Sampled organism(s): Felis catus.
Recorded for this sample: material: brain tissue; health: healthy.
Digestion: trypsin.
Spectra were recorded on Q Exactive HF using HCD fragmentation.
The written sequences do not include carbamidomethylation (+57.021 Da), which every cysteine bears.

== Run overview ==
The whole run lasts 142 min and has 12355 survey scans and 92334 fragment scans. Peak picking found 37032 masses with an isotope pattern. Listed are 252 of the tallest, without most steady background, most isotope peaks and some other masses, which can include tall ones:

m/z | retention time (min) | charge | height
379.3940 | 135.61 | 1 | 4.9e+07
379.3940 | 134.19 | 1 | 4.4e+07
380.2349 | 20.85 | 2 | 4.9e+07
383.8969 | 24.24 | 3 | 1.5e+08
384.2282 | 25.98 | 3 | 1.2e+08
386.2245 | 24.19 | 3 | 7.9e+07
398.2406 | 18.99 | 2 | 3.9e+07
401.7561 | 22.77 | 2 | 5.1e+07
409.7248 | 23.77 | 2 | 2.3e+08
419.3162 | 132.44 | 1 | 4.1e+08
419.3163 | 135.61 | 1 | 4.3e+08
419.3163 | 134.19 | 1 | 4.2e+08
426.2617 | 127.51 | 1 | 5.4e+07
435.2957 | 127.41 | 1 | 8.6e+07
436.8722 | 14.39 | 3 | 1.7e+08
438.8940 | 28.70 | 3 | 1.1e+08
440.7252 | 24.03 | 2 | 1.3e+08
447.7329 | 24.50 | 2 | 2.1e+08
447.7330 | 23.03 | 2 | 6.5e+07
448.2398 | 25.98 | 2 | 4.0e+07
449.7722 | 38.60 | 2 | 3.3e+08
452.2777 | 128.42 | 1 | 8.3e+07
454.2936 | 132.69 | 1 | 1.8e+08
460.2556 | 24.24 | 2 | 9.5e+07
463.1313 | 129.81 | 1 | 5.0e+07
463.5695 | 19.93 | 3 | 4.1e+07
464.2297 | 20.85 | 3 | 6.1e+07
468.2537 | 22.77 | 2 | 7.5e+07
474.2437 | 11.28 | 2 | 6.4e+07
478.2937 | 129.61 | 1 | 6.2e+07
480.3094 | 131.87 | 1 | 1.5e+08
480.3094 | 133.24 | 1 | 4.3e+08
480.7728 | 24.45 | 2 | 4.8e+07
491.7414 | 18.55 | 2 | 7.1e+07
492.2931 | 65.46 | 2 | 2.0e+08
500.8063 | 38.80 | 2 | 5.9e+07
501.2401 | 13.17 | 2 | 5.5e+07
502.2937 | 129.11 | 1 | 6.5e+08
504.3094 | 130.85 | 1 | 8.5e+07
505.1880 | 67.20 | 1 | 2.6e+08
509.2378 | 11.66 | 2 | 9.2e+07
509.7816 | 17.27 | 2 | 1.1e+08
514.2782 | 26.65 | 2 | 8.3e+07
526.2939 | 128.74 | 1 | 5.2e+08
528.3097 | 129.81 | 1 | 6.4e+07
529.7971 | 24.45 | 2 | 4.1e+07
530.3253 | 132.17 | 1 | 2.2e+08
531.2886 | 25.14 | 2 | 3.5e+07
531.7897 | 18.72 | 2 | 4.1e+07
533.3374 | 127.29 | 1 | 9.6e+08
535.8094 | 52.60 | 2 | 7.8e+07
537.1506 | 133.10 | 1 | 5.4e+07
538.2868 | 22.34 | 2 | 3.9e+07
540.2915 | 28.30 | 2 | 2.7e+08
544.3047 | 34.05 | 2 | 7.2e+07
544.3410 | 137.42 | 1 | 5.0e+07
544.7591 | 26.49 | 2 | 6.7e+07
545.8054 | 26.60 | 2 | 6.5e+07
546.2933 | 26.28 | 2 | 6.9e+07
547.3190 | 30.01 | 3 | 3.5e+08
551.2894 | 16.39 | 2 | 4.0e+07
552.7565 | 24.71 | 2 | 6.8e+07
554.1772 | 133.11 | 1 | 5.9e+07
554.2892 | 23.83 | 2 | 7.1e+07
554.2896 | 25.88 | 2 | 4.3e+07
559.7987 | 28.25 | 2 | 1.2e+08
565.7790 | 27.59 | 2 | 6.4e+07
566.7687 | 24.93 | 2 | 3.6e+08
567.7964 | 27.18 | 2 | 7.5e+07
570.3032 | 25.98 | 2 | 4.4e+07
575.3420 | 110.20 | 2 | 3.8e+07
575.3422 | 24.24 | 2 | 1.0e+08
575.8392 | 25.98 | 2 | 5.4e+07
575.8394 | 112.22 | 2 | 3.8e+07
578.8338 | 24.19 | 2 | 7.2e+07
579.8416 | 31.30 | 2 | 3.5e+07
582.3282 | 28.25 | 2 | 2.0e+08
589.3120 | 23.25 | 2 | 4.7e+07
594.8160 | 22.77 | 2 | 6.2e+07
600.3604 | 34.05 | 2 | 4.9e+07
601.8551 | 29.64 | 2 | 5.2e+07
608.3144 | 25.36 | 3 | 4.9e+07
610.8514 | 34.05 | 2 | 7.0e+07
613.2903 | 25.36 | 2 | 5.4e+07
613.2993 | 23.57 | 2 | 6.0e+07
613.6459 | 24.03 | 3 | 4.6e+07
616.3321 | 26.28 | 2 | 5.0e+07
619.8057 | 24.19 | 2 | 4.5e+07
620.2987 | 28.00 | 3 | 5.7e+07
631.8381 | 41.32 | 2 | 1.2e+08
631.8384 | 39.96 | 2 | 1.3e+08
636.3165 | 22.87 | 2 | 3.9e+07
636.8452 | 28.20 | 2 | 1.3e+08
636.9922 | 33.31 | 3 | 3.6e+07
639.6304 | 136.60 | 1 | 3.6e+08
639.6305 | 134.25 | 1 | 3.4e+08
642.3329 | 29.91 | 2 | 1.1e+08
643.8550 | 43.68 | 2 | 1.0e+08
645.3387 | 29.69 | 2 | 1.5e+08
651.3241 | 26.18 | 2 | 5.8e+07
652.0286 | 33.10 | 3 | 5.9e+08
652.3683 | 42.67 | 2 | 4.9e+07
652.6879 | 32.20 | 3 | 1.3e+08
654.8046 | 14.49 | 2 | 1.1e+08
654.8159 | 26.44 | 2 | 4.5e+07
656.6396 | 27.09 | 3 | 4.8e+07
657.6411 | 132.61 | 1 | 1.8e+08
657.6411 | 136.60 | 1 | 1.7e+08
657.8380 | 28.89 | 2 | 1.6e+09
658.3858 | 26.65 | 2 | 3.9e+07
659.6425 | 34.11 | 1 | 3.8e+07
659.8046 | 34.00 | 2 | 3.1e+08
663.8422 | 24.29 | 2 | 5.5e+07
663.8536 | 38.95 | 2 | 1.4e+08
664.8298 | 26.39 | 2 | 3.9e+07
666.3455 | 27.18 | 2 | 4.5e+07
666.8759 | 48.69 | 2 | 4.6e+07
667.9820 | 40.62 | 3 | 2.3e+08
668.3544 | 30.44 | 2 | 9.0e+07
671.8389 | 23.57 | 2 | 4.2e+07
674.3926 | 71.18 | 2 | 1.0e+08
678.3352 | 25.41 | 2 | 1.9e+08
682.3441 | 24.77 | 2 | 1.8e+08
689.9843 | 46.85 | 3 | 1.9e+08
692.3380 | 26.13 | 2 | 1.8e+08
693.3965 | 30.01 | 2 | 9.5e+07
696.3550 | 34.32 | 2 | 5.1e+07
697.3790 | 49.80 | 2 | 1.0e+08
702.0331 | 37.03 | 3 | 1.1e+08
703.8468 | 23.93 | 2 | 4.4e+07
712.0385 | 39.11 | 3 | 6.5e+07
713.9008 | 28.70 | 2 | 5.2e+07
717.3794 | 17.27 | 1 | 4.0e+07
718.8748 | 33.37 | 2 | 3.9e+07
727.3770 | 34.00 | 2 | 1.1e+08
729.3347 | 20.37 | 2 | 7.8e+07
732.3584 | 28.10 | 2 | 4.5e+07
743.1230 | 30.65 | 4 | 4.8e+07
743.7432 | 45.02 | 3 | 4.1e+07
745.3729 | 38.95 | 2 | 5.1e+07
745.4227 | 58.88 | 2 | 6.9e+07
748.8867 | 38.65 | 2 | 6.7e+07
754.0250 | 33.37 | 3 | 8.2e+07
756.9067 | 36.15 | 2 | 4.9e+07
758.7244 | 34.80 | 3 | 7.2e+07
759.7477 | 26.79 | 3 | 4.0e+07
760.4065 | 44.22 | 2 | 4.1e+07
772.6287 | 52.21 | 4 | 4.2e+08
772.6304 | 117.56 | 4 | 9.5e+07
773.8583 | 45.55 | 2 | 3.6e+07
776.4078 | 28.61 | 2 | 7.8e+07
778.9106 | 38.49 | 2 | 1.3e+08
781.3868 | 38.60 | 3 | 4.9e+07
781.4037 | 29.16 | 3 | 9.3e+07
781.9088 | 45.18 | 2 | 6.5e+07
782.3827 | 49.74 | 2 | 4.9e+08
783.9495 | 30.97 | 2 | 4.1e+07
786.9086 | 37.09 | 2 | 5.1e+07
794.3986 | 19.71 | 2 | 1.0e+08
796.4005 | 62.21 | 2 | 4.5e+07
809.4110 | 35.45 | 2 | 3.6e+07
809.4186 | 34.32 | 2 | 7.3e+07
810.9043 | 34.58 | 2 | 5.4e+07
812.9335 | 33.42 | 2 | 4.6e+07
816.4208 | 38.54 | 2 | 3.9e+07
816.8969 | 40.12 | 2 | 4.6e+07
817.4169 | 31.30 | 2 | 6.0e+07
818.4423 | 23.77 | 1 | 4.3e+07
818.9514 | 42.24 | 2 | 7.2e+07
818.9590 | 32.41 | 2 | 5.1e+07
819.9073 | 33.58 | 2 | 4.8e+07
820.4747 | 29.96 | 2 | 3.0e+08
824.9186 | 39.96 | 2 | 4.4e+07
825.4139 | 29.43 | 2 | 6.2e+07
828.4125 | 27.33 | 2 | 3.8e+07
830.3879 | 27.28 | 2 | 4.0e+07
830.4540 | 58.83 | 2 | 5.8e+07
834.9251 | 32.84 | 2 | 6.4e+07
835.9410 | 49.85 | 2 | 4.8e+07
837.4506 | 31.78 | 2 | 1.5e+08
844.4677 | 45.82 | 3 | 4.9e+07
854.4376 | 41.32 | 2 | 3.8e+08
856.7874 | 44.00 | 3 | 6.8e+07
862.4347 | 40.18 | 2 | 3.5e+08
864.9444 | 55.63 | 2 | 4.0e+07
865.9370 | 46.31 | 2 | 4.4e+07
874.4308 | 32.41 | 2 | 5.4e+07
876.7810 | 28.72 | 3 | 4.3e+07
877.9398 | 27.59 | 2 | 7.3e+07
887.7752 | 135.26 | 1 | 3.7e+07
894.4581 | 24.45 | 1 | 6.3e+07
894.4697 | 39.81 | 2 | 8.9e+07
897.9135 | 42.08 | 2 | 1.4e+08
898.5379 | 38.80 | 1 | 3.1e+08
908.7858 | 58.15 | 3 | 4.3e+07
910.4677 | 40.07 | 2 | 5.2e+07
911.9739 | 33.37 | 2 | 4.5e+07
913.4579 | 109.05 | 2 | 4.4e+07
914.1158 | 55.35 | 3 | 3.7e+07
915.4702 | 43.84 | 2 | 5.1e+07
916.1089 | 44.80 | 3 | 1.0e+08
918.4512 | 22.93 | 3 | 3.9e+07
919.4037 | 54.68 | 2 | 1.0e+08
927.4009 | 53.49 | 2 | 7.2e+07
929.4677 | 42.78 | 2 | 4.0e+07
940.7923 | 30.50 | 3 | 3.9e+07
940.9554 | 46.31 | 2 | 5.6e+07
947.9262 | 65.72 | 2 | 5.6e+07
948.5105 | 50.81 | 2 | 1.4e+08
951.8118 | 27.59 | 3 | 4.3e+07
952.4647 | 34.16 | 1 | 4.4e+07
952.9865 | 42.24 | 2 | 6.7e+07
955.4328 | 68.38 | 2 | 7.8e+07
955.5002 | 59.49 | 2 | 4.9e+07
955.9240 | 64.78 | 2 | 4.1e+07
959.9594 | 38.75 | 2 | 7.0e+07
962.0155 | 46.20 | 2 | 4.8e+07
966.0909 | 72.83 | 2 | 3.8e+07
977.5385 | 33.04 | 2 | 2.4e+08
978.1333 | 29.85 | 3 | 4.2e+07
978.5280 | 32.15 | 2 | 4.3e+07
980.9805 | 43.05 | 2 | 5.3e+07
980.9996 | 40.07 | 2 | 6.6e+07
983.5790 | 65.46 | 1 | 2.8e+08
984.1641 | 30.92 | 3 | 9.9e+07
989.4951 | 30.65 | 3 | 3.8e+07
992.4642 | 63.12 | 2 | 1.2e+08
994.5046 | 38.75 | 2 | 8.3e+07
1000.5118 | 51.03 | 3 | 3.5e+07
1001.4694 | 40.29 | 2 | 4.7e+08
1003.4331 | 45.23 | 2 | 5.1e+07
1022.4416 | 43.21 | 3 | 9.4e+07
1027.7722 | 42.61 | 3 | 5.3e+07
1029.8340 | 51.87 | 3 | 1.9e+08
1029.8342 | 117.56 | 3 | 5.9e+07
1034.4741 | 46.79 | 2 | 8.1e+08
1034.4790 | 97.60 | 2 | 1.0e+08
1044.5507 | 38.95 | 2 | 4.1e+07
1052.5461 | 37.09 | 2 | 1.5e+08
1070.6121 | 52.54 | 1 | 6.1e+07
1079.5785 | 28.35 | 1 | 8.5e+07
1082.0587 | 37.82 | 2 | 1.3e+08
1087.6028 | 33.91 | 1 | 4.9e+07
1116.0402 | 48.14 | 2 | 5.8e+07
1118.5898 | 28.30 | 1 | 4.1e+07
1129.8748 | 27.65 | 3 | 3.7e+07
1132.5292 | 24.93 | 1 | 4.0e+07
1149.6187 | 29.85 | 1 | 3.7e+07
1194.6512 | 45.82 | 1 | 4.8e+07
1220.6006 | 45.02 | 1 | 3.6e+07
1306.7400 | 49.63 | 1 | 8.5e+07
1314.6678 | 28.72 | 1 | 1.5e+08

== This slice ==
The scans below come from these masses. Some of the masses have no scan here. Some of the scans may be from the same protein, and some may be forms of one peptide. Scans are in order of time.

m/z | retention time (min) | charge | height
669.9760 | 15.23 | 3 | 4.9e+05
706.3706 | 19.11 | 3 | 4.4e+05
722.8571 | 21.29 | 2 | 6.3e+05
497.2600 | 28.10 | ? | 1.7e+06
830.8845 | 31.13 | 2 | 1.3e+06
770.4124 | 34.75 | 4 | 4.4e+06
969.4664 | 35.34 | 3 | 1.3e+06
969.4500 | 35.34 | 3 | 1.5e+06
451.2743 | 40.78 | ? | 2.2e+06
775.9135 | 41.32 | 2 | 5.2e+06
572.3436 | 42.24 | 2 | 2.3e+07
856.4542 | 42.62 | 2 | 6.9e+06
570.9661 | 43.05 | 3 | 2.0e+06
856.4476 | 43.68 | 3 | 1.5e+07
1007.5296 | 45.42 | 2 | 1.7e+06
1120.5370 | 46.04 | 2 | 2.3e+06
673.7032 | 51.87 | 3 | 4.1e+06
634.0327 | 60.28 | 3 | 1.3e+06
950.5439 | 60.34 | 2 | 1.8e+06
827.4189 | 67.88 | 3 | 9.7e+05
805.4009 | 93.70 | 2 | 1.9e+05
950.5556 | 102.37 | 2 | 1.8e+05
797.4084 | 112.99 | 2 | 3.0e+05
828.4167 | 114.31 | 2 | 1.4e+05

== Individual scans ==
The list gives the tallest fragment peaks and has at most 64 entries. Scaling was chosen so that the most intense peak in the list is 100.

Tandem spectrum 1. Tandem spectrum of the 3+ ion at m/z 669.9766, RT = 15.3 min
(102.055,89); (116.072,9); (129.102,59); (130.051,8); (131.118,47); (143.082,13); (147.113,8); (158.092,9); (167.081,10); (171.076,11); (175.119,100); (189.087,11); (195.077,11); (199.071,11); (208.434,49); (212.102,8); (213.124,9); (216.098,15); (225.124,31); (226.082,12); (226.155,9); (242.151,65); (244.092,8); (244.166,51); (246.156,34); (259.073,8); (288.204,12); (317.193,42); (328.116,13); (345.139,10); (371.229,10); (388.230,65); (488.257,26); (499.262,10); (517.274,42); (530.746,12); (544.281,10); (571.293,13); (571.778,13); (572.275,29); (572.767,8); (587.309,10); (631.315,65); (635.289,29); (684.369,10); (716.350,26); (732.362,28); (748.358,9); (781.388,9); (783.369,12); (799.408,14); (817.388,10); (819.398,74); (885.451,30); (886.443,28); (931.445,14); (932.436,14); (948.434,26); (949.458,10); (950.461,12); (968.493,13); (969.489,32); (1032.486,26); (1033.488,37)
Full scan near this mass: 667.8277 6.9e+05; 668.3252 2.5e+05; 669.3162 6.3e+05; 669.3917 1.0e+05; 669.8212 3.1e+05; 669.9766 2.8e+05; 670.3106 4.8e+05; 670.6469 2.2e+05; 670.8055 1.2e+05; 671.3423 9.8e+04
Best match: KLEESETNEESTNEAAAR
Confidence: 0.99
Annotated peaks: 102.055 imm. E, 158.092 y1-NH3, 175.119 y1, 246.156 y2, 317.193 y3, 345.139 internal ETN, 371.229 b3, 388.230 y4, 499.262 y5-H2O, 517.274 y5, 530.746 b9(2+), 587.309 b5, 631.315 y6, 716.350 b6, 732.362 y7, 817.388 b7, 819.398 y8, 931.445 b8, 948.434 y9

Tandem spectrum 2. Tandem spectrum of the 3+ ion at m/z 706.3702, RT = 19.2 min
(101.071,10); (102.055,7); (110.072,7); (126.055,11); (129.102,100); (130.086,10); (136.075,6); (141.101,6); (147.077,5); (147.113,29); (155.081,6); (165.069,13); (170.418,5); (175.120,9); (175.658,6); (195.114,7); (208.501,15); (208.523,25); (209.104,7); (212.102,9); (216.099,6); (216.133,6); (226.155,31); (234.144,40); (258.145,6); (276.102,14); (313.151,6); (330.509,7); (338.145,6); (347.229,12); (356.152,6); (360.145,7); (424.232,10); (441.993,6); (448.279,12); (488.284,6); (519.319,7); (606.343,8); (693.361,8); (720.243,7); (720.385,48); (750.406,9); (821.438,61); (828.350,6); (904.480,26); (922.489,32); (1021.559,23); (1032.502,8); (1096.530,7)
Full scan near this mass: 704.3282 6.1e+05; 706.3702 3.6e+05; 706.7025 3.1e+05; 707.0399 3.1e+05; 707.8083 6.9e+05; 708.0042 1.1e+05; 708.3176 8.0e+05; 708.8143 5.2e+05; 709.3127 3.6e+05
Best match: KPPPATGTATVM(ox)QTGGSATLSK
Confidence: 0.99
Annotated peaks: 101.071 imm. Q, 129.102 y1-H2O, 130.086 y1-NH3, 147.113 y1, 195.114 internal PP, 216.099 internal TGG, 216.133 y2-H2O, 226.155 b2, 234.144 y2, 276.102 internal M(ox)Q, 347.229 y3, 448.279 y4, 519.319 y5, 606.343 y6, 720.385 y8, 750.406 b8, 821.438 b9, 904.480 b10-H2O, 922.489 b10, 1021.559 b11, 1096.530 y11

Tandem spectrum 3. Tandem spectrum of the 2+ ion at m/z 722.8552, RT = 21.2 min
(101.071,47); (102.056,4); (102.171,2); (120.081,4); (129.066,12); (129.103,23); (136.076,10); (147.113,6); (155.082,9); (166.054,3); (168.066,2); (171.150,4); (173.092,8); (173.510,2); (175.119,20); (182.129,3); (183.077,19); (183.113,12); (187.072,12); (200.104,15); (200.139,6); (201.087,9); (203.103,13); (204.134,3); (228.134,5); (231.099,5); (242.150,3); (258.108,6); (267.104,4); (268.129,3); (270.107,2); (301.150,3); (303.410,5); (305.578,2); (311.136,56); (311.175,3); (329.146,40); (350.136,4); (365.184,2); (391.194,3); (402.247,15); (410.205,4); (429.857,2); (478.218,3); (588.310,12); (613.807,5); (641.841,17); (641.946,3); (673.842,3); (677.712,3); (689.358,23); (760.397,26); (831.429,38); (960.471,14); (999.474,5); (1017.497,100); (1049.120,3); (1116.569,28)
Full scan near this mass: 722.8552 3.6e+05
Best match: EAQVGEAATGEGGLR
Confidence: 0.99
Annotated peaks: 101.071 imm. Q, 102.056 a1, 173.092 a2, 175.119 y1, 183.077 b2-H2O, 187.072 internal GE, 200.104 internal AQ, 200.139 internal QV-CO, 201.087 b2, 228.134 internal QV, 258.108 internal GEA, 301.150 a3, 311.136 b3-H2O, 329.146 b3, 402.247 y4, 410.205 b4-H2O, 588.310 y6, 613.807 y13-H2O(2+), 689.358 y7, 760.397 y8, 831.429 y9, 960.471 y10, 1017.497 y11, 1116.569 y12

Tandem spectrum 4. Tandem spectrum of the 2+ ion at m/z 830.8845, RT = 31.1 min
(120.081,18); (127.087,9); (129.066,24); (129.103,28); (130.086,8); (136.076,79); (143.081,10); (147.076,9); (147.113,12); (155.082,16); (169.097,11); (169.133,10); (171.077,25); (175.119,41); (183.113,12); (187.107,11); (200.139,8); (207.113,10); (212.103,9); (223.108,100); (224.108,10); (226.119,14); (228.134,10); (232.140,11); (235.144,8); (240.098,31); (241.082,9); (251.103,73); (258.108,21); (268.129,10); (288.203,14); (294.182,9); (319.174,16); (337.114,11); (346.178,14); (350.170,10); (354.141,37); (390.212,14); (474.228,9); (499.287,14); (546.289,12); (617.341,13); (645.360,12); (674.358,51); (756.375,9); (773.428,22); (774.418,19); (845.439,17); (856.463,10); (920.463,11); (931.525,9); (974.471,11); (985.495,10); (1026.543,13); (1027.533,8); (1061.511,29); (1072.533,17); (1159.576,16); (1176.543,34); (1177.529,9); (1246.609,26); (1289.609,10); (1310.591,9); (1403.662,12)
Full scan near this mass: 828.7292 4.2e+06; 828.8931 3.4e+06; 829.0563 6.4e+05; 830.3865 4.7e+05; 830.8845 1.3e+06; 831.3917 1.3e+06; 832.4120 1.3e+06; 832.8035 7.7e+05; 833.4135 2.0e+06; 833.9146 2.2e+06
Best match: EQNLDSEAEVEELR
Confidence: 0.99
Annotated peaks: 175.119 y1, 240.098 b2-H2O, 241.082 b2-NH3, 258.108 b2, 288.203 y2, 354.141 b3-H2O, 546.289 y4, 645.360 y5, 845.439 y7, 974.471 y8, 1061.511 y9, 1176.543 y10, 1289.609 y11, 1403.662 y12

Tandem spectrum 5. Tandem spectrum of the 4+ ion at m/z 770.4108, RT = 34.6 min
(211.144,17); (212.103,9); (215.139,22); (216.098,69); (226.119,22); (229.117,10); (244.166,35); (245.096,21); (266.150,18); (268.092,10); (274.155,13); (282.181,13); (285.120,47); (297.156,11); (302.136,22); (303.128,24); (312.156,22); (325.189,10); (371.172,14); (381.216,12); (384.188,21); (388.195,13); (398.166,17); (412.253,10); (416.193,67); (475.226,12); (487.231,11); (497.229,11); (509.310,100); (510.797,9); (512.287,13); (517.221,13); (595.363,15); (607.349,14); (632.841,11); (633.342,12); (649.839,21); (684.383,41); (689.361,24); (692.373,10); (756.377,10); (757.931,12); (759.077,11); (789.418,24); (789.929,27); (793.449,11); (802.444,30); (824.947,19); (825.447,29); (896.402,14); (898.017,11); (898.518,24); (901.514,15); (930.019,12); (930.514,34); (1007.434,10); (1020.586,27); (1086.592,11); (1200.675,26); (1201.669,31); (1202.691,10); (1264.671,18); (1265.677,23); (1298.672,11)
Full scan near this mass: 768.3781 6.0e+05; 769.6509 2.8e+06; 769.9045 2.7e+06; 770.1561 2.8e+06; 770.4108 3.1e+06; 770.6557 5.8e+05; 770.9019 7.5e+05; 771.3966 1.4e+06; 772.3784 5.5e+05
Best match: SQSVDITAPGFNPLAGAGKPM(ox)PQASKPPAPK picked at isotope +3
Confidence: 0.65
Could also be: SQSVDITAPGFNPLAGAGKP(ox)MPQASKPPAPK picked at isotope +3 (confidence 0.15); SQSVDITAPGFN(deam)PLAGAGKPM(ox)PQASKPPAPK picked at isotope +2 (confidence 0.10)
Annotated peaks under the best match: 216.098 b2, 226.119 internal APG, 244.166 y2, 266.150 internal PPA, 282.181 internal PLA, 285.120 b3-H2O, 297.156 internal PQA, 302.136 internal SVD, 303.128 b3, 325.189 internal NPL, 384.188 b4-H2O, 412.253 y4, 416.193 internal PGFN, 509.310 y5, 510.797 y10(2+), 512.287 internal PQASK, 517.221 b5, 632.841 y12(2+), 633.342 y12(2+) isotope, 789.418 y16(2+), 824.947 y17(2+), 825.447 y17(2+) isotope, 898.017 y19-CH4SO(2+), 898.518 y19-CH4SO(2+) isotope, 930.019 y19(2+), 930.514 y19(2+) isotope, 1020.586 y10, 1200.675 y12-CH4SO, 1201.669 y12-CH4SO isotope, 1264.671 y12, 1265.677 y12 isotope

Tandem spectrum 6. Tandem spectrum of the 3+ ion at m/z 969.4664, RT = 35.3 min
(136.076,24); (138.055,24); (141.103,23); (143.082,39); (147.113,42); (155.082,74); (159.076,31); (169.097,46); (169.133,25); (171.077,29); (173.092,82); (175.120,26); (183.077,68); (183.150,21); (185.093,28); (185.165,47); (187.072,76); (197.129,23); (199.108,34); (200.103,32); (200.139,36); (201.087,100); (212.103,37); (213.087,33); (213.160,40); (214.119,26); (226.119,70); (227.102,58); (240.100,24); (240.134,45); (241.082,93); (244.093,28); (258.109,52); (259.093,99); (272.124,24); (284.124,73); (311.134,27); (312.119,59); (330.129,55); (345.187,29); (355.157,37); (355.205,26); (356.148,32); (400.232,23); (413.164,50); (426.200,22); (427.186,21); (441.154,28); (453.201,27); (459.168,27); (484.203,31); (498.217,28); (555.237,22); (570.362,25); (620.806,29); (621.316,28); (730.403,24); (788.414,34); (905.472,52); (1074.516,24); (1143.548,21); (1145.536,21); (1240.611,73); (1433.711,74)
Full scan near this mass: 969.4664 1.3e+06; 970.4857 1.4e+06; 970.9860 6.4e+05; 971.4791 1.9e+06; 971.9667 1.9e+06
Best match: EAEEIANGM(ox)IEAAKPVYTQDCPLAAAK
Confidence: 0.90
Annotated peaks: 136.076 imm. Y, 147.113 y1, 173.092 a2, 183.077 b2-H2O, 200.139 y2-H2O, 201.087 b2, 214.119 internal AAA, 272.124 internal EAA, 312.119 b3-H2O, 330.129 b3, 459.168 b4, 570.362 y6, 1074.516 y10, 1433.711 y13

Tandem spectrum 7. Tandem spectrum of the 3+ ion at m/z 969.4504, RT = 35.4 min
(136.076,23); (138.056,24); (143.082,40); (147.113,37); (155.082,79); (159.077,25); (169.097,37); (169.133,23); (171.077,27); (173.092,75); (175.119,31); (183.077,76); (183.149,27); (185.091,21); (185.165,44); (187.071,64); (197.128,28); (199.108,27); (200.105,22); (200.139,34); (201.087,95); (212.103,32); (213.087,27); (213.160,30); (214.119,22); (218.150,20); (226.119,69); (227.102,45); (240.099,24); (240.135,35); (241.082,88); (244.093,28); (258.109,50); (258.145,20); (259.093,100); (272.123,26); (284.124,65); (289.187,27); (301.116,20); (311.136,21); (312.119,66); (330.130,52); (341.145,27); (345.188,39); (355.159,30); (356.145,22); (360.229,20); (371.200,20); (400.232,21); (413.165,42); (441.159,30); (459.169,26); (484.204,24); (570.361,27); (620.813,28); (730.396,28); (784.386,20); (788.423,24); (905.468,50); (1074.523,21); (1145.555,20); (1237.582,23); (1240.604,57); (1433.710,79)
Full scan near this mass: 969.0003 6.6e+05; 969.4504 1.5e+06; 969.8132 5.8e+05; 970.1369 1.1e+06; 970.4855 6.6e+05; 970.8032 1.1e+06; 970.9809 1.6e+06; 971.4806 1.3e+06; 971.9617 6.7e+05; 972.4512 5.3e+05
The same precursor as scan 6 and at about the same time. The peaks in common include that scan's b2, b3, b4, y1, y6, y10 and y13.
Best match: EAEEIANGM(ox)IEAAKPVYTQDCPLAAAK
Confidence: 0.90
Annotated peaks: 136.076 imm. Y, 147.113 y1, 173.092 a2, 183.077 b2-H2O, 200.139 y2-H2O, 201.087 b2, 214.119 internal AAA, 218.150 y2, 272.123 internal EAA, 289.187 y3, 312.119 b3-H2O, 330.130 b3, 441.159 b4-H2O, 459.169 b4, 570.361 y6, 730.396 y7, 1074.523 y10, 1237.582 y11, 1433.710 y13

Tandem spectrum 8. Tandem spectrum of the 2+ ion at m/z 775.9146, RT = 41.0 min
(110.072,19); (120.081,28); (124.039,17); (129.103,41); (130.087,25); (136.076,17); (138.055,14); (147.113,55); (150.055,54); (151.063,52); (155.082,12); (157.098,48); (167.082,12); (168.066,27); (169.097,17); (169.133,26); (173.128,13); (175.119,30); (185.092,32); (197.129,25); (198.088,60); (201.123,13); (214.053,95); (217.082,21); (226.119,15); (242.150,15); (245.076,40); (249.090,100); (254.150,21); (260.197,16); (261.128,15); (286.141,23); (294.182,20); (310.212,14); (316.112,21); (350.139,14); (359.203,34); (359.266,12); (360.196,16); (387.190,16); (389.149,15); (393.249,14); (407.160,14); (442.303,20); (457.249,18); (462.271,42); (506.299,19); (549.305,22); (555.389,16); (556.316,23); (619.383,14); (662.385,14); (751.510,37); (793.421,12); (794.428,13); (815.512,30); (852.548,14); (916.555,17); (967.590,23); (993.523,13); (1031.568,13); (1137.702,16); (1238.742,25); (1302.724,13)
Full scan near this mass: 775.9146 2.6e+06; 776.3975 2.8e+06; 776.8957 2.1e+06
Best match: TM(ox)TGLDTPVLM(ox)VIK
Confidence: 0.99
Annotated peaks: 129.103 y1-H2O, 130.087 y1-NH3, 147.113 y1, 185.092 b2-CH4SO, 249.090 b2, 260.197 y2, 286.141 b3-CH4SO, 310.212 internal PVL, 350.139 b3, 359.266 y3, 360.196 internal VLM(ox), 387.190 internal TGLD, 389.149 b4-H2O, 407.160 b4, 442.303 y4-CH4SO, 457.249 internal PVLM(ox), 506.299 y4, 555.389 y5-CH4SO, 556.316 internal PVLM(ox)V, 619.383 y5, 751.510 y7-CH4SO, 815.512 y7, 916.555 y8, 1238.742 y12-CH4SO, 1302.724 y12

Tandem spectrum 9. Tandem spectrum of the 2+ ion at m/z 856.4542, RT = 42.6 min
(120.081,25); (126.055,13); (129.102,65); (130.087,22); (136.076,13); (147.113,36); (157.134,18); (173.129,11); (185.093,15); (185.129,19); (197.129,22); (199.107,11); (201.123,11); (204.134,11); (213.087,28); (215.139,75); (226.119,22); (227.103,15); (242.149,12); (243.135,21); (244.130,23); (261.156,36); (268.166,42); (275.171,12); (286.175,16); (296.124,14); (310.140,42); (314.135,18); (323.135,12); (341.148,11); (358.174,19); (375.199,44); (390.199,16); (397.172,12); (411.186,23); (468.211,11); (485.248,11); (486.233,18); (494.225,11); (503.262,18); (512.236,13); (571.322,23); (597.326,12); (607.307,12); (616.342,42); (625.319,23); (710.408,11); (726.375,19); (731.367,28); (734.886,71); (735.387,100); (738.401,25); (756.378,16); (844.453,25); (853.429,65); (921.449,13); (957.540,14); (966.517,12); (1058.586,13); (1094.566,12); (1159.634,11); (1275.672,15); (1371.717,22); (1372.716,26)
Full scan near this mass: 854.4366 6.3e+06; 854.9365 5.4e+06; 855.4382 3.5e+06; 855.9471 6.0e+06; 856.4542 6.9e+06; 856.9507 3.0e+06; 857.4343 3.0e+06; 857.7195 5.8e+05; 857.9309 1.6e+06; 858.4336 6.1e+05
Best match: ELPPDTTLLDLQNNK picked at isotope +1
Confidence: 0.99
Annotated peaks: 129.102 y1-H2O, 130.087 y1-NH3, 147.113 y1, 215.139 a2, 243.135 b2, 244.130 y2-NH3, 261.156 y2, 296.124 internal PDT-H2O, 310.140 internal PPD, 314.135 internal PDT, 358.174 y3-NH3, 375.199 y3, 411.186 internal PPDT, 485.248 y4-H2O, 486.233 y4-NH3, 503.262 y4, 512.236 internal PPDTT, 616.342 y5, 625.319 internal PPDTTL, 726.375 y13-NH3(2+), 731.367 y6, 734.886 y13(2+), 735.387 y13(2+) isotope, 844.453 y7, 957.540 y8, 1058.586 y9, 1159.634 y10, 1371.717 y12, 1372.716 y12 isotope

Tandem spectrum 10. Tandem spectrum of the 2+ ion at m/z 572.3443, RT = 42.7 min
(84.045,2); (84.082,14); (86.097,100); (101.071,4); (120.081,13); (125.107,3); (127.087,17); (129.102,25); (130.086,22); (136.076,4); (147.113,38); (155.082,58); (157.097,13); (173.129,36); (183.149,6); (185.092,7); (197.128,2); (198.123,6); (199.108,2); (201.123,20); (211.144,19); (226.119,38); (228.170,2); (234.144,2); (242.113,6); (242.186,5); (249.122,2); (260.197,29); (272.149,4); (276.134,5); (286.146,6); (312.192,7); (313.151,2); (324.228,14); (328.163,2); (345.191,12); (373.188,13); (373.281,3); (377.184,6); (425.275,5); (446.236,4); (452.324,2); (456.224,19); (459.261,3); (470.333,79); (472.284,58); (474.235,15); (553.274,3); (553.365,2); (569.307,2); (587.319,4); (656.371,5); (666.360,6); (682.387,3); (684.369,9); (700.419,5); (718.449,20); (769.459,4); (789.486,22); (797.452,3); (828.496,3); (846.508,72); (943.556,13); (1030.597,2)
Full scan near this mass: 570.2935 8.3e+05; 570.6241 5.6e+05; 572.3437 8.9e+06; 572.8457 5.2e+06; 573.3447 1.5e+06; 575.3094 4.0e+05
Best match: ISPGAFTPLLK
Confidence: 0.99
Annotated peaks: 84.082 imm. K-NH3, 86.097 imm. L/I, 120.081 imm. F, 127.087 internal PG-CO, 129.102 y1-H2O, 130.086 y1-NH3, 147.113 y1, 155.082 internal PG, 157.097 internal SP-CO, 173.129 a2, 183.149 internal PL-CO, 185.092 internal SP, 199.108 internal TP, 201.123 b2, 211.144 internal PL, 226.119 internal PGA, 242.113 internal SPG, 242.186 y2-H2O, 249.122 internal FT, 260.197 y2, 276.134 internal GAF, 312.192 internal TPL, 313.151 internal SPGA, 324.228 internal PLL, 373.188 internal PGAF, 373.281 y3, 377.184 internal GAFT, 425.275 internal TPLL, 452.324 y4-H2O, 459.261 internal FTPL, 470.333 y4, 472.284 y9(2+), 474.235 internal PGAFT, 718.449 y6, 789.486 y7, 828.496 y8-H2O, 846.508 y8, 943.556 y9, 1030.597 y10

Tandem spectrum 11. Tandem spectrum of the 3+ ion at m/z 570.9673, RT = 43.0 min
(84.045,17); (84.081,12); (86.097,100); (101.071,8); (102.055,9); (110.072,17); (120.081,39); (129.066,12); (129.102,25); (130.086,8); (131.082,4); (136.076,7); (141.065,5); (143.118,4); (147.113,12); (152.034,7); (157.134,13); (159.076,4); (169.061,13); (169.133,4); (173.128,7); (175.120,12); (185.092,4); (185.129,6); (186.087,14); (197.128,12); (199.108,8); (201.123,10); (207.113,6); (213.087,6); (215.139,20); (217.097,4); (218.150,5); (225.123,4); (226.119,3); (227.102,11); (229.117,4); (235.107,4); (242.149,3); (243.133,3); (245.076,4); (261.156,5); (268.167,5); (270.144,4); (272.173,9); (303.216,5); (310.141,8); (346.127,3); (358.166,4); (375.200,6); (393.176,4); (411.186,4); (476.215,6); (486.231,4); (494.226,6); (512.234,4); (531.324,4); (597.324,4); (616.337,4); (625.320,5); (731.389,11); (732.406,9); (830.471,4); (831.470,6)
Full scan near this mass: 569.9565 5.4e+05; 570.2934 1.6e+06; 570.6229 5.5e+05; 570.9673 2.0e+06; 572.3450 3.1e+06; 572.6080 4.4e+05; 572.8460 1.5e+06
Best match: ELPPDTTLLDLQNNK
Confidence: 0.90
Annotated peaks: 84.045 imm. E-H2O, 84.081 imm. K-NH3, 86.097 imm. L/I, 101.071 imm. Q, 102.055 a1, 129.102 y1-H2O, 130.086 y1-NH3, 131.082 y2(2+), 147.113 y1, 215.139 a2, 225.123 b2-H2O, 243.133 b2, 261.156 y2, 310.141 internal PPD, 358.166 y3-NH3, 375.200 y3, 411.186 internal PPDT, 486.231 y4-NH3, 512.234 internal PPDTT, 616.337 y5, 625.320 internal PPDTTL

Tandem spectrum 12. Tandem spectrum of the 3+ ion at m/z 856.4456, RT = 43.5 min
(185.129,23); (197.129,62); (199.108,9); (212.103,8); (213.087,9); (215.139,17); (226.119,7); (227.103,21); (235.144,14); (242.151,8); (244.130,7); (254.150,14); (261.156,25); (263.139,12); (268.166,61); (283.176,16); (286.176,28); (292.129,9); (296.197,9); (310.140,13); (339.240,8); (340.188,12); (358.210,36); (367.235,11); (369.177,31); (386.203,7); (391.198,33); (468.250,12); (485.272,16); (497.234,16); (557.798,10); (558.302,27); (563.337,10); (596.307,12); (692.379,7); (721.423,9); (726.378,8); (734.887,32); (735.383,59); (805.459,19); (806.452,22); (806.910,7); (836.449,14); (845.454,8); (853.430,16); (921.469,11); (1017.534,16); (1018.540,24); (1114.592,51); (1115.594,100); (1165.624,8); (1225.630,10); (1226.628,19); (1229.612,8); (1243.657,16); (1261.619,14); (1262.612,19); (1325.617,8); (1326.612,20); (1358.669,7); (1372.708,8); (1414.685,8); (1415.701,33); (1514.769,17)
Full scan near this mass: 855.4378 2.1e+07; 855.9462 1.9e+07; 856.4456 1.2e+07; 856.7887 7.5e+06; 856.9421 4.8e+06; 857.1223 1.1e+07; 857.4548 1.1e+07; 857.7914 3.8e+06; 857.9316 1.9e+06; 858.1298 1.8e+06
Best match: VDLP(ox)GMTKVPVGDQPPDIEFQIR
Confidence: 0.65
Could also be: VDLPGM(ox)TKVPVGDQPPDIEFQIR (confidence 0.20)
The fragments leave the site open.
Annotated peaks under the best match: 557.798 y9(2+), 563.337 y4, 692.379 y5, 805.459 y6, 1017.534 y8, 1114.592 y9, 1225.630 y10-NH3, 1414.685 y12

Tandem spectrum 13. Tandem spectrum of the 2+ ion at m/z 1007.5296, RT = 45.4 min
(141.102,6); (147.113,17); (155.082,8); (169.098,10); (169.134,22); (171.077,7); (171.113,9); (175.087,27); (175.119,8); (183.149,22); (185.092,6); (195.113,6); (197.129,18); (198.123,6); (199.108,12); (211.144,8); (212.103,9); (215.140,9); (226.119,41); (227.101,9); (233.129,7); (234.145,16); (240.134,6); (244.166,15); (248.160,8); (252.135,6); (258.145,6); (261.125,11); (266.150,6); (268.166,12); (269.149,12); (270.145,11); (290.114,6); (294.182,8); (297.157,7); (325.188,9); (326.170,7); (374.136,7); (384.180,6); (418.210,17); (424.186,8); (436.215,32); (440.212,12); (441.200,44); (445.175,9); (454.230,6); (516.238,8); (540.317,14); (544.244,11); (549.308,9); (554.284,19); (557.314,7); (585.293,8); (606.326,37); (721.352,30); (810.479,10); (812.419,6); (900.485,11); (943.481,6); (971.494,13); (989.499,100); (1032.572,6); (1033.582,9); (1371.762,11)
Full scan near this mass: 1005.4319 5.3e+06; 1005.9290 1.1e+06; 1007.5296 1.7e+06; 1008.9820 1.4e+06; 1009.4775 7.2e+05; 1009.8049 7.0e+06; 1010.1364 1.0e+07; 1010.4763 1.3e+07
Best match: VPEM(ox)AVPDVHLPEVQLPK
Confidence: 0.90
Annotated peaks: 147.113 y1, 169.134 a2, 197.129 b2, 244.166 y2, 326.170 b3, 544.244 b5, 810.479 y7, 1371.762 y12

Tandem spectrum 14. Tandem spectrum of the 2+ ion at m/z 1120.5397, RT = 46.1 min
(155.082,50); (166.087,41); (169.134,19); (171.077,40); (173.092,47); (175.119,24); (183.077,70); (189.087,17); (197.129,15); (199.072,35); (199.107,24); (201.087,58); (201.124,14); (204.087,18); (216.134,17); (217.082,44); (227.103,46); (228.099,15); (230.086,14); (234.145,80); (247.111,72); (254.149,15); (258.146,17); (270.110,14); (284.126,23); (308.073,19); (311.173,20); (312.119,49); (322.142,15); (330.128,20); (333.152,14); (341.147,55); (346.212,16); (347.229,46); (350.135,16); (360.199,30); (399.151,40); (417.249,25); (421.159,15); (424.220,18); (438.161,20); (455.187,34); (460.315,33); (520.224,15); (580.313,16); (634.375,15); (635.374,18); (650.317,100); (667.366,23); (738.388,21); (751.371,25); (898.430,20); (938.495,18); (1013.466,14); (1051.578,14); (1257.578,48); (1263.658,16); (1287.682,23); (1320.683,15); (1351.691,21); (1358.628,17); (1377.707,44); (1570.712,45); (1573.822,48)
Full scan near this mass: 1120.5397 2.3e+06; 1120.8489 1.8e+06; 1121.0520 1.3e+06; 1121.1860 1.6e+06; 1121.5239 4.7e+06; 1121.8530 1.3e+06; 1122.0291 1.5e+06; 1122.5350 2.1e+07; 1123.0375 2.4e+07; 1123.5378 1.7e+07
Best match: VM(ox)ICM(ox)PVGGPDLSLASYAAQK
Confidence: 0.99
Annotated peaks: 247.111 b2, 254.149 internal PVG, 258.146 y2-NH3, 270.110 internal GPD, 311.173 internal PVGG, 322.142 internal ASY, 346.212 y3, 360.199 b3, 417.249 y4, 421.159 internal M(ox)IC, 520.224 b4, 580.313 y5, 650.317 y6-NH3, 738.388 y7, 938.495 y9, 1051.578 y10, 1263.658 y12, 1320.683 y13, 1377.707 y14, 1573.822 y16
Probably co-isolated: DTPENNPDTPFDFTPENYK/2 at m/z 1121.00, with 217.082 b2, 424.220 y3, 898.430 y7, 1013.466 y8, 1257.578 y10, 1358.628 y11, 1570.712 y13

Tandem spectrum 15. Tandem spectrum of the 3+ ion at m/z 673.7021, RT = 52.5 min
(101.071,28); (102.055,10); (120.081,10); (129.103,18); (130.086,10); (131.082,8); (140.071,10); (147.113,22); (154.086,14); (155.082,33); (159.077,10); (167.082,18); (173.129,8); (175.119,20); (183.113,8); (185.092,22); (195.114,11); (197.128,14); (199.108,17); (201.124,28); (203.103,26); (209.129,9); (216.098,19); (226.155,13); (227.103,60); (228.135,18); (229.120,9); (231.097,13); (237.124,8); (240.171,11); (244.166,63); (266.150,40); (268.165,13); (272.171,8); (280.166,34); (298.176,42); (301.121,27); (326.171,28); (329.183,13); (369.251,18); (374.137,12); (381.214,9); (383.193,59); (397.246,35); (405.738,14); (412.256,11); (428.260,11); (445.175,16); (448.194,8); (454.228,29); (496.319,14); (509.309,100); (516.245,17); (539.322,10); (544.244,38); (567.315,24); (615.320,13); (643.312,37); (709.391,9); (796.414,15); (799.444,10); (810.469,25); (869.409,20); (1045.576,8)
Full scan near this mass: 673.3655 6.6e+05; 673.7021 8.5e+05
Best match: VPEM(ox)AVPEVQLPEVQLPK
Confidence: 0.90
Annotated peaks: 101.071 imm. Q, 102.055 imm. E, 129.103 y1-H2O, 130.086 y1-NH3, 147.113 y1, 197.128 b2, 226.155 y2-H2O, 244.166 y2, 268.165 internal AVP, 298.176 a3, 326.171 b3, 374.137 internal PEM(ox), 405.738 y7(2+), 445.175 internal PEM(ox)A, 454.228 internal PEVQ, 516.245 a5, 544.244 b5, 567.315 internal PEVQL, 615.320 a6, 643.312 b6, 810.469 y7, 869.409 b8

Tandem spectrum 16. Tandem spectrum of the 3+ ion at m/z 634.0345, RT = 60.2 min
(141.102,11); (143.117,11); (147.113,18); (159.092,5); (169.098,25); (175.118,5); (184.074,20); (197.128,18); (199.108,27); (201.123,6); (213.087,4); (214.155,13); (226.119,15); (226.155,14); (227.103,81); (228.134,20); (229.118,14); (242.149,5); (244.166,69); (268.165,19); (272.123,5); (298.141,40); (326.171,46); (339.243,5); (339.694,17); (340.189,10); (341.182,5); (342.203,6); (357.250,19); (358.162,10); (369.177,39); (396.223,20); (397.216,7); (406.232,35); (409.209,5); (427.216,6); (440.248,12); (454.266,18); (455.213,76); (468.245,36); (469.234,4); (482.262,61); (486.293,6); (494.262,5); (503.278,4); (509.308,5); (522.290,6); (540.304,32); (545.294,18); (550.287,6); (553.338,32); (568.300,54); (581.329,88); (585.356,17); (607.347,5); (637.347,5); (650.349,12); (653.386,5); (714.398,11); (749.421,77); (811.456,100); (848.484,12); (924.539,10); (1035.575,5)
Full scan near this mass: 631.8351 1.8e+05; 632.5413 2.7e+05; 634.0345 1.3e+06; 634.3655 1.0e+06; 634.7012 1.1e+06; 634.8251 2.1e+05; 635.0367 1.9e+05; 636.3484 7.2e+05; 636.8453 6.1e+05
Best match: VPEAALPAVQLPEVELPK
Confidence: 0.99
Annotated peaks: 141.102 internal PA-CO, 147.113 y1, 169.098 internal PA, 197.128 b2, 199.108 internal PE-CO, 201.123 internal EV-CO, 214.155 internal QL-CO, 226.155 y2-H2O, 227.103 internal PE, 228.134 internal VQ, 229.118 internal EV, 242.149 internal QL, 244.166 y2, 268.165 internal PAV, 272.123 internal EAA, 298.141 internal PEA, 326.171 b3, 340.189 internal LPE, 342.203 internal VEL, 357.250 y3, 358.162 internal EVE, 369.177 internal PEAA, 396.223 internal PAVQ, 406.232 y7(2+), 440.248 a5, 455.213 internal PEVE, 468.245 b5, 482.262 internal PEAAL, 486.293 y4, 509.308 internal PAVQL, 553.338 a6, 568.300 internal PEVEL, 581.329 b6, 585.356 y5, 714.398 y6, 749.421 b8, 811.456 y7, 848.484 b9, 924.539 y8, 1035.575 y9-NH3

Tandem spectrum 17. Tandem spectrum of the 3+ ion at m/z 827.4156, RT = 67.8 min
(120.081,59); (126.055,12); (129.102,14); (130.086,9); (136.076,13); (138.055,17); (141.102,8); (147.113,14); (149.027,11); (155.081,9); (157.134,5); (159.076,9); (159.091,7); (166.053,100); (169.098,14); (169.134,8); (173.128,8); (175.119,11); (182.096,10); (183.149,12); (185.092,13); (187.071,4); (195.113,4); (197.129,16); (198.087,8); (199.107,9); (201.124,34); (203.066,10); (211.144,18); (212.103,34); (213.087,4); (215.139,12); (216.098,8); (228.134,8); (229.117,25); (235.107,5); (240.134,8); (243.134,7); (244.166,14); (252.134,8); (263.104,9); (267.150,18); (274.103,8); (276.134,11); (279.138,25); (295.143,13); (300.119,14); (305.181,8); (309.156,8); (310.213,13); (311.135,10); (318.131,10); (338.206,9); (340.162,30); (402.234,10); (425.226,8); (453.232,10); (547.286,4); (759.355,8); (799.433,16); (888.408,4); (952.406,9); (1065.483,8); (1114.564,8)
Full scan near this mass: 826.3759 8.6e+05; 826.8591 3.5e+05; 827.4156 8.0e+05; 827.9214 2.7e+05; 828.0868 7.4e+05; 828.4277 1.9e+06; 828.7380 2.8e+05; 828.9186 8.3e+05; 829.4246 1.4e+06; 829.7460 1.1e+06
Best match: (pyro)-QLIDSNPNQPLVILEM(ox)ENGASAK
Confidence: 0.90
Annotated peaks: 129.102 y1-H2O, 130.086 y1-NH3, 147.113 y1, 197.129 a2, 201.124 y2-NH3, 305.181 y3, 310.213 a3, 338.206 b3, 453.232 b4, 547.286 y6, 888.408 y9-CH4SO, 952.406 y9, 1065.483 y10, 1114.564 y11-CH4SO

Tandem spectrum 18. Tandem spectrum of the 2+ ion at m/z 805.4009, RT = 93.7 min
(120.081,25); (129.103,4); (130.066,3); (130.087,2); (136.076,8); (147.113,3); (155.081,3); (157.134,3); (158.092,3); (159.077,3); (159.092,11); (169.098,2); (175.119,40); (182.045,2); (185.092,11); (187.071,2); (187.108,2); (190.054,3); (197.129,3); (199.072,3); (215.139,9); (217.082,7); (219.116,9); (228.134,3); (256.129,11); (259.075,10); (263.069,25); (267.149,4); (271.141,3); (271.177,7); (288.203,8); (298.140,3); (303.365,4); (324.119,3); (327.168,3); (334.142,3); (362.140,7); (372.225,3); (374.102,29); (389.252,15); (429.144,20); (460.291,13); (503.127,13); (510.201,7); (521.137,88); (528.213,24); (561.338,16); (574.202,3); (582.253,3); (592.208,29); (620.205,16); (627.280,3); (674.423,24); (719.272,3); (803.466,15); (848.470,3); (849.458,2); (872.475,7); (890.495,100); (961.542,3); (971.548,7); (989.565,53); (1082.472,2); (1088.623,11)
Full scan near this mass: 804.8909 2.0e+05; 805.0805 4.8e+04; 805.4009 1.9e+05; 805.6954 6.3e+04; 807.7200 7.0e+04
Best match: CVDM(ox)VVSELTATIR
Confidence: 0.99
Annotated peaks: 158.092 y1-NH3, 169.098 internal VS-H2O, 175.119 y1, 187.108 internal VS, 197.129 internal LT-H2O, 199.072 internal SE-H2O, 215.139 internal LT, 217.082 internal SE, 263.069 internal DM(ox), 271.177 y2-NH3, 288.203 y2, 362.140 internal VDM(ox), 372.225 y3-NH3, 389.252 y3, 460.291 y4, 561.338 y5, 674.423 y6, 803.466 y7, 890.495 y8, 971.548 y9-H2O, 989.565 y9, 1088.623 y10

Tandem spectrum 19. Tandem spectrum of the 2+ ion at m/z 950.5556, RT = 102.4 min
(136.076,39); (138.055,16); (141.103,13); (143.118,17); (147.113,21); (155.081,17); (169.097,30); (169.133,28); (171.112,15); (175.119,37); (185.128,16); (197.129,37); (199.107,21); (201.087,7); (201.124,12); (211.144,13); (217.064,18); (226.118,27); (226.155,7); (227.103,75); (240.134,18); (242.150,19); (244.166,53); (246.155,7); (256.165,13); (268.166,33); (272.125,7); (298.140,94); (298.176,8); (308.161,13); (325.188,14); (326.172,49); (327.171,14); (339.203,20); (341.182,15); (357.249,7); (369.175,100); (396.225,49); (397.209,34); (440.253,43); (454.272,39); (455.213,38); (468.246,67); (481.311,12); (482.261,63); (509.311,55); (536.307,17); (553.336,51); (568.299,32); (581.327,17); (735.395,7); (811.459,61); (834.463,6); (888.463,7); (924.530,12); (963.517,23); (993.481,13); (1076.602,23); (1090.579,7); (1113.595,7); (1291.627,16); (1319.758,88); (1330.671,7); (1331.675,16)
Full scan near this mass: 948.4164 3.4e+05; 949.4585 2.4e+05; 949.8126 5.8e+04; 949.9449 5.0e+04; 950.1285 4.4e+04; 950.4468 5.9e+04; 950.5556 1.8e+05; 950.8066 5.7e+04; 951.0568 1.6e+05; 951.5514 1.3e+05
The same neutral mass as scan 16, at another charge, but 42 min later. The peaks in common include that scan's b2, b3, b5, b6, y1, y2, y3 and y7.
Best match: VPEAALPAVQLPEVELPK
Confidence: 0.99
Annotated peaks: 147.113 y1, 169.133 a2, 197.129 b2, 226.155 y2-H2O, 244.166 y2, 256.165 internal AAL, 268.166 internal PAV, 272.125 internal EAA, 298.140 internal PEA, 298.176 a3, 308.161 b3-H2O, 326.172 b3, 339.203 internal QLP, 357.249 y3, 369.175 internal PEAA, 396.225 internal PAVQ, 397.209 b4, 440.253 a5, 455.213 internal PEVE, 468.246 b5, 482.261 internal PEAAL, 509.311 internal PAVQL, 553.336 a6, 568.299 internal PEVEL, 581.327 b6, 811.459 y7, 1319.758 y12

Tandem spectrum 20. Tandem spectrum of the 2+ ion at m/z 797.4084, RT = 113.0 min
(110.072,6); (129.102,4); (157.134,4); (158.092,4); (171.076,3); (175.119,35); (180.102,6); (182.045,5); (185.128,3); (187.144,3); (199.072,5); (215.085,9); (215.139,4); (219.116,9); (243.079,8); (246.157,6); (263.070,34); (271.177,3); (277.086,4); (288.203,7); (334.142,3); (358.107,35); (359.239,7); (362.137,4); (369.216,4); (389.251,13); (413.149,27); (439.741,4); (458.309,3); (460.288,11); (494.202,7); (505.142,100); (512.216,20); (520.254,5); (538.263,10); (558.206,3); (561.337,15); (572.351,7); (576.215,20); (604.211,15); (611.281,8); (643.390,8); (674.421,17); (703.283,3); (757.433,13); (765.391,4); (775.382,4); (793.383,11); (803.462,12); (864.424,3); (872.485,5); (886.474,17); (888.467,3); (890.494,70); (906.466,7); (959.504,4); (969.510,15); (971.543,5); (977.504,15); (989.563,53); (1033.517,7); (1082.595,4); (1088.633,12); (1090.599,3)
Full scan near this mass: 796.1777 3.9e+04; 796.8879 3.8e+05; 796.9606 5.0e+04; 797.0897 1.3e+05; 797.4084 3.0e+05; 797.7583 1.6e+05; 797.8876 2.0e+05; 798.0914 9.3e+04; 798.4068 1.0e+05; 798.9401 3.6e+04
Against scan 18, the neutral mass is about 15.98 Da lighter. The peaks in common include that scan's y3, y4, y5, y6, y7, y8, y9 and y10.
Best match: CVDMVVSELTATIR
Confidence: 0.99
Annotated peaks: 158.092 y1-NH3, 175.119 y1, 271.177 y2-NH3, 288.203 y2, 389.251 y3, 460.288 y4, 561.337 y5, 674.421 y6, 803.462 y7, 872.485 y8-H2O, 890.494 y8, 971.543 y9-H2O, 989.563 y9, 1088.633 y10

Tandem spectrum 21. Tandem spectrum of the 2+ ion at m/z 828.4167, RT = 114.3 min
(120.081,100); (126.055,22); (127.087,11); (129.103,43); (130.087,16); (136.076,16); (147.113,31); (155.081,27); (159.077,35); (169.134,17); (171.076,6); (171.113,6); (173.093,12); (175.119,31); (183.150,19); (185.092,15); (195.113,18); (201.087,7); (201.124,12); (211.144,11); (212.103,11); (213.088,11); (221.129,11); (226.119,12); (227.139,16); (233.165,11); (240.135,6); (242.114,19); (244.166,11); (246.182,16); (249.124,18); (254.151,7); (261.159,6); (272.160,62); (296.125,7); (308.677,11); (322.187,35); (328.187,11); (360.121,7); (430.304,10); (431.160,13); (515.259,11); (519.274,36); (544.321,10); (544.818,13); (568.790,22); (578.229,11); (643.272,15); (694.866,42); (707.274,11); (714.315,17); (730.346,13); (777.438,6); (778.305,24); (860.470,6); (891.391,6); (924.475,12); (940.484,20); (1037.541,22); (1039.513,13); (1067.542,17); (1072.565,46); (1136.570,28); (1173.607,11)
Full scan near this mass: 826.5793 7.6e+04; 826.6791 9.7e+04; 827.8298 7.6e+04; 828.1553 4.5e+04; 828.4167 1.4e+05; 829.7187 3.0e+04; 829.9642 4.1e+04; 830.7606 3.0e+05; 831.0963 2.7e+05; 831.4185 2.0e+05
Best match: TGLFTPDM(ox)AFEAIVK
Confidence: 0.99
Annotated peaks: 120.081 imm. F, 129.103 y1-H2O, 130.087 y1-NH3, 147.113 y1, 159.077 b2, 244.166 a3, 246.182 y2, 254.151 b3-H2O, 272.160 b3, 360.121 internal PDM(ox), 430.304 y4, 431.160 internal PDM(ox)A, 568.790 y10(2+), 578.229 internal PDM(ox)AF, 707.274 internal PDM(ox)AFE, 924.475 y8, 1039.513 y9, 1072.565 y10-CH4SO, 1136.570 y10

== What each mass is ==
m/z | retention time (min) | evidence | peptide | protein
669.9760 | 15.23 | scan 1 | KLEESETNEESTNEAAAR | OXR1
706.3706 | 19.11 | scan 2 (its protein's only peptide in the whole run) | KPPPATGTATVM(ox)QTGGSATLSK | NAV1 (rests on one peptide)
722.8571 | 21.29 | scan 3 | EAQVGEAATGEGGLR | PRX
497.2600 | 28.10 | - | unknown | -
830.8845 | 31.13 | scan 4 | EQNLDSEAEVEELR | OXR1
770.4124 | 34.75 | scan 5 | SQSVDITAPGFNPLAGAGKPM(ox)PQASKPPAPK picked at isotope +3 (modification uncertain) | OXR1
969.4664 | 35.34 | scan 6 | EAEEIANGM(ox)IEAAKPVYTQDCPLAAAK | AARS1
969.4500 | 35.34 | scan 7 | EAEEIANGM(ox)IEAAKPVYTQDCPLAAAK | AARS1
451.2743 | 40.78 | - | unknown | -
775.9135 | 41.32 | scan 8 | TM(ox)TGLDTPVLM(ox)VIK | OXR1
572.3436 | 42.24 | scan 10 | ISPGAFTPLLK | DCN
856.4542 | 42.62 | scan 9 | ELPPDTTLLDLQNNK picked at isotope +1 | DCN
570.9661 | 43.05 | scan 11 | ELPPDTTLLDLQNNK | DCN
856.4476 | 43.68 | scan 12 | VDLP(ox)GMTKVPVGDQPPDIEFQIR (site uncertain) | DNM1
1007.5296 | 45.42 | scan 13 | VPEM(ox)AVPDVHLPEVQLPK | PRX
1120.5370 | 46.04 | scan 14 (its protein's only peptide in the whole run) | VM(ox)ICM(ox)PVGGPDLSLASYAAQK | PHACTR1 (rests on one peptide)
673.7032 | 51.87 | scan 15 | VPEM(ox)AVPEVQLPEVQLPK | PRX
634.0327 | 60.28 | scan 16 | VPEAALPAVQLPEVELPK | PRX
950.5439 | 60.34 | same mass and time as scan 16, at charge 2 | VPEAALPAVQLPEVELPK | PRX
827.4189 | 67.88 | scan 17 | (pyro)-QLIDSNPNQPLVILEM(ox)ENGASAK | AARS1
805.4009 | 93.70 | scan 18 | CVDM(ox)VVSELTATIR | DNM1
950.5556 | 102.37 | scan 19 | VPEAALPAVQLPEVELPK | PRX
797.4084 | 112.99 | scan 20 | CVDMVVSELTATIR | DNM1
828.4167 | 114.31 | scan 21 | TGLFTPDM(ox)AFEAIVK | a variant or close relative of DNM1

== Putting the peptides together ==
- Scans 1, 4, 5 and 8: 4 peptides of Oxidation resistance protein 1 (OXR1, A0ABI7WIA0). These scans cover residues 14-44, 491-504, 631-648 and 753-766 of its 872 residues.
- Scans 3, 13, 15, 16 and 19: 4 peptides of PDZ domain-containing protein (PRX, A0ABI8AN13). These scans cover residues 573-590, 664-681, 731-748 and 1228-1242 of its 1456 residues.
- Scans 6, 7 and 17: 2 peptides of Alanine--tRNA ligase (AARS1, A0ABI7WAS0). These scans cover residues 588-614 and 784-806 of its 905 residues.
- Scans 9, 10 and 11: 2 peptides of Decorin (DCN, A0ABI7XAI6). These scans cover residues 79-93 and 121-131 of its 360 residues.
- Scans 12, 18, 20 and 21: 3 peptides of dynamin GTPase (DNM1, A0ABI8ACY8) or of its close relatives.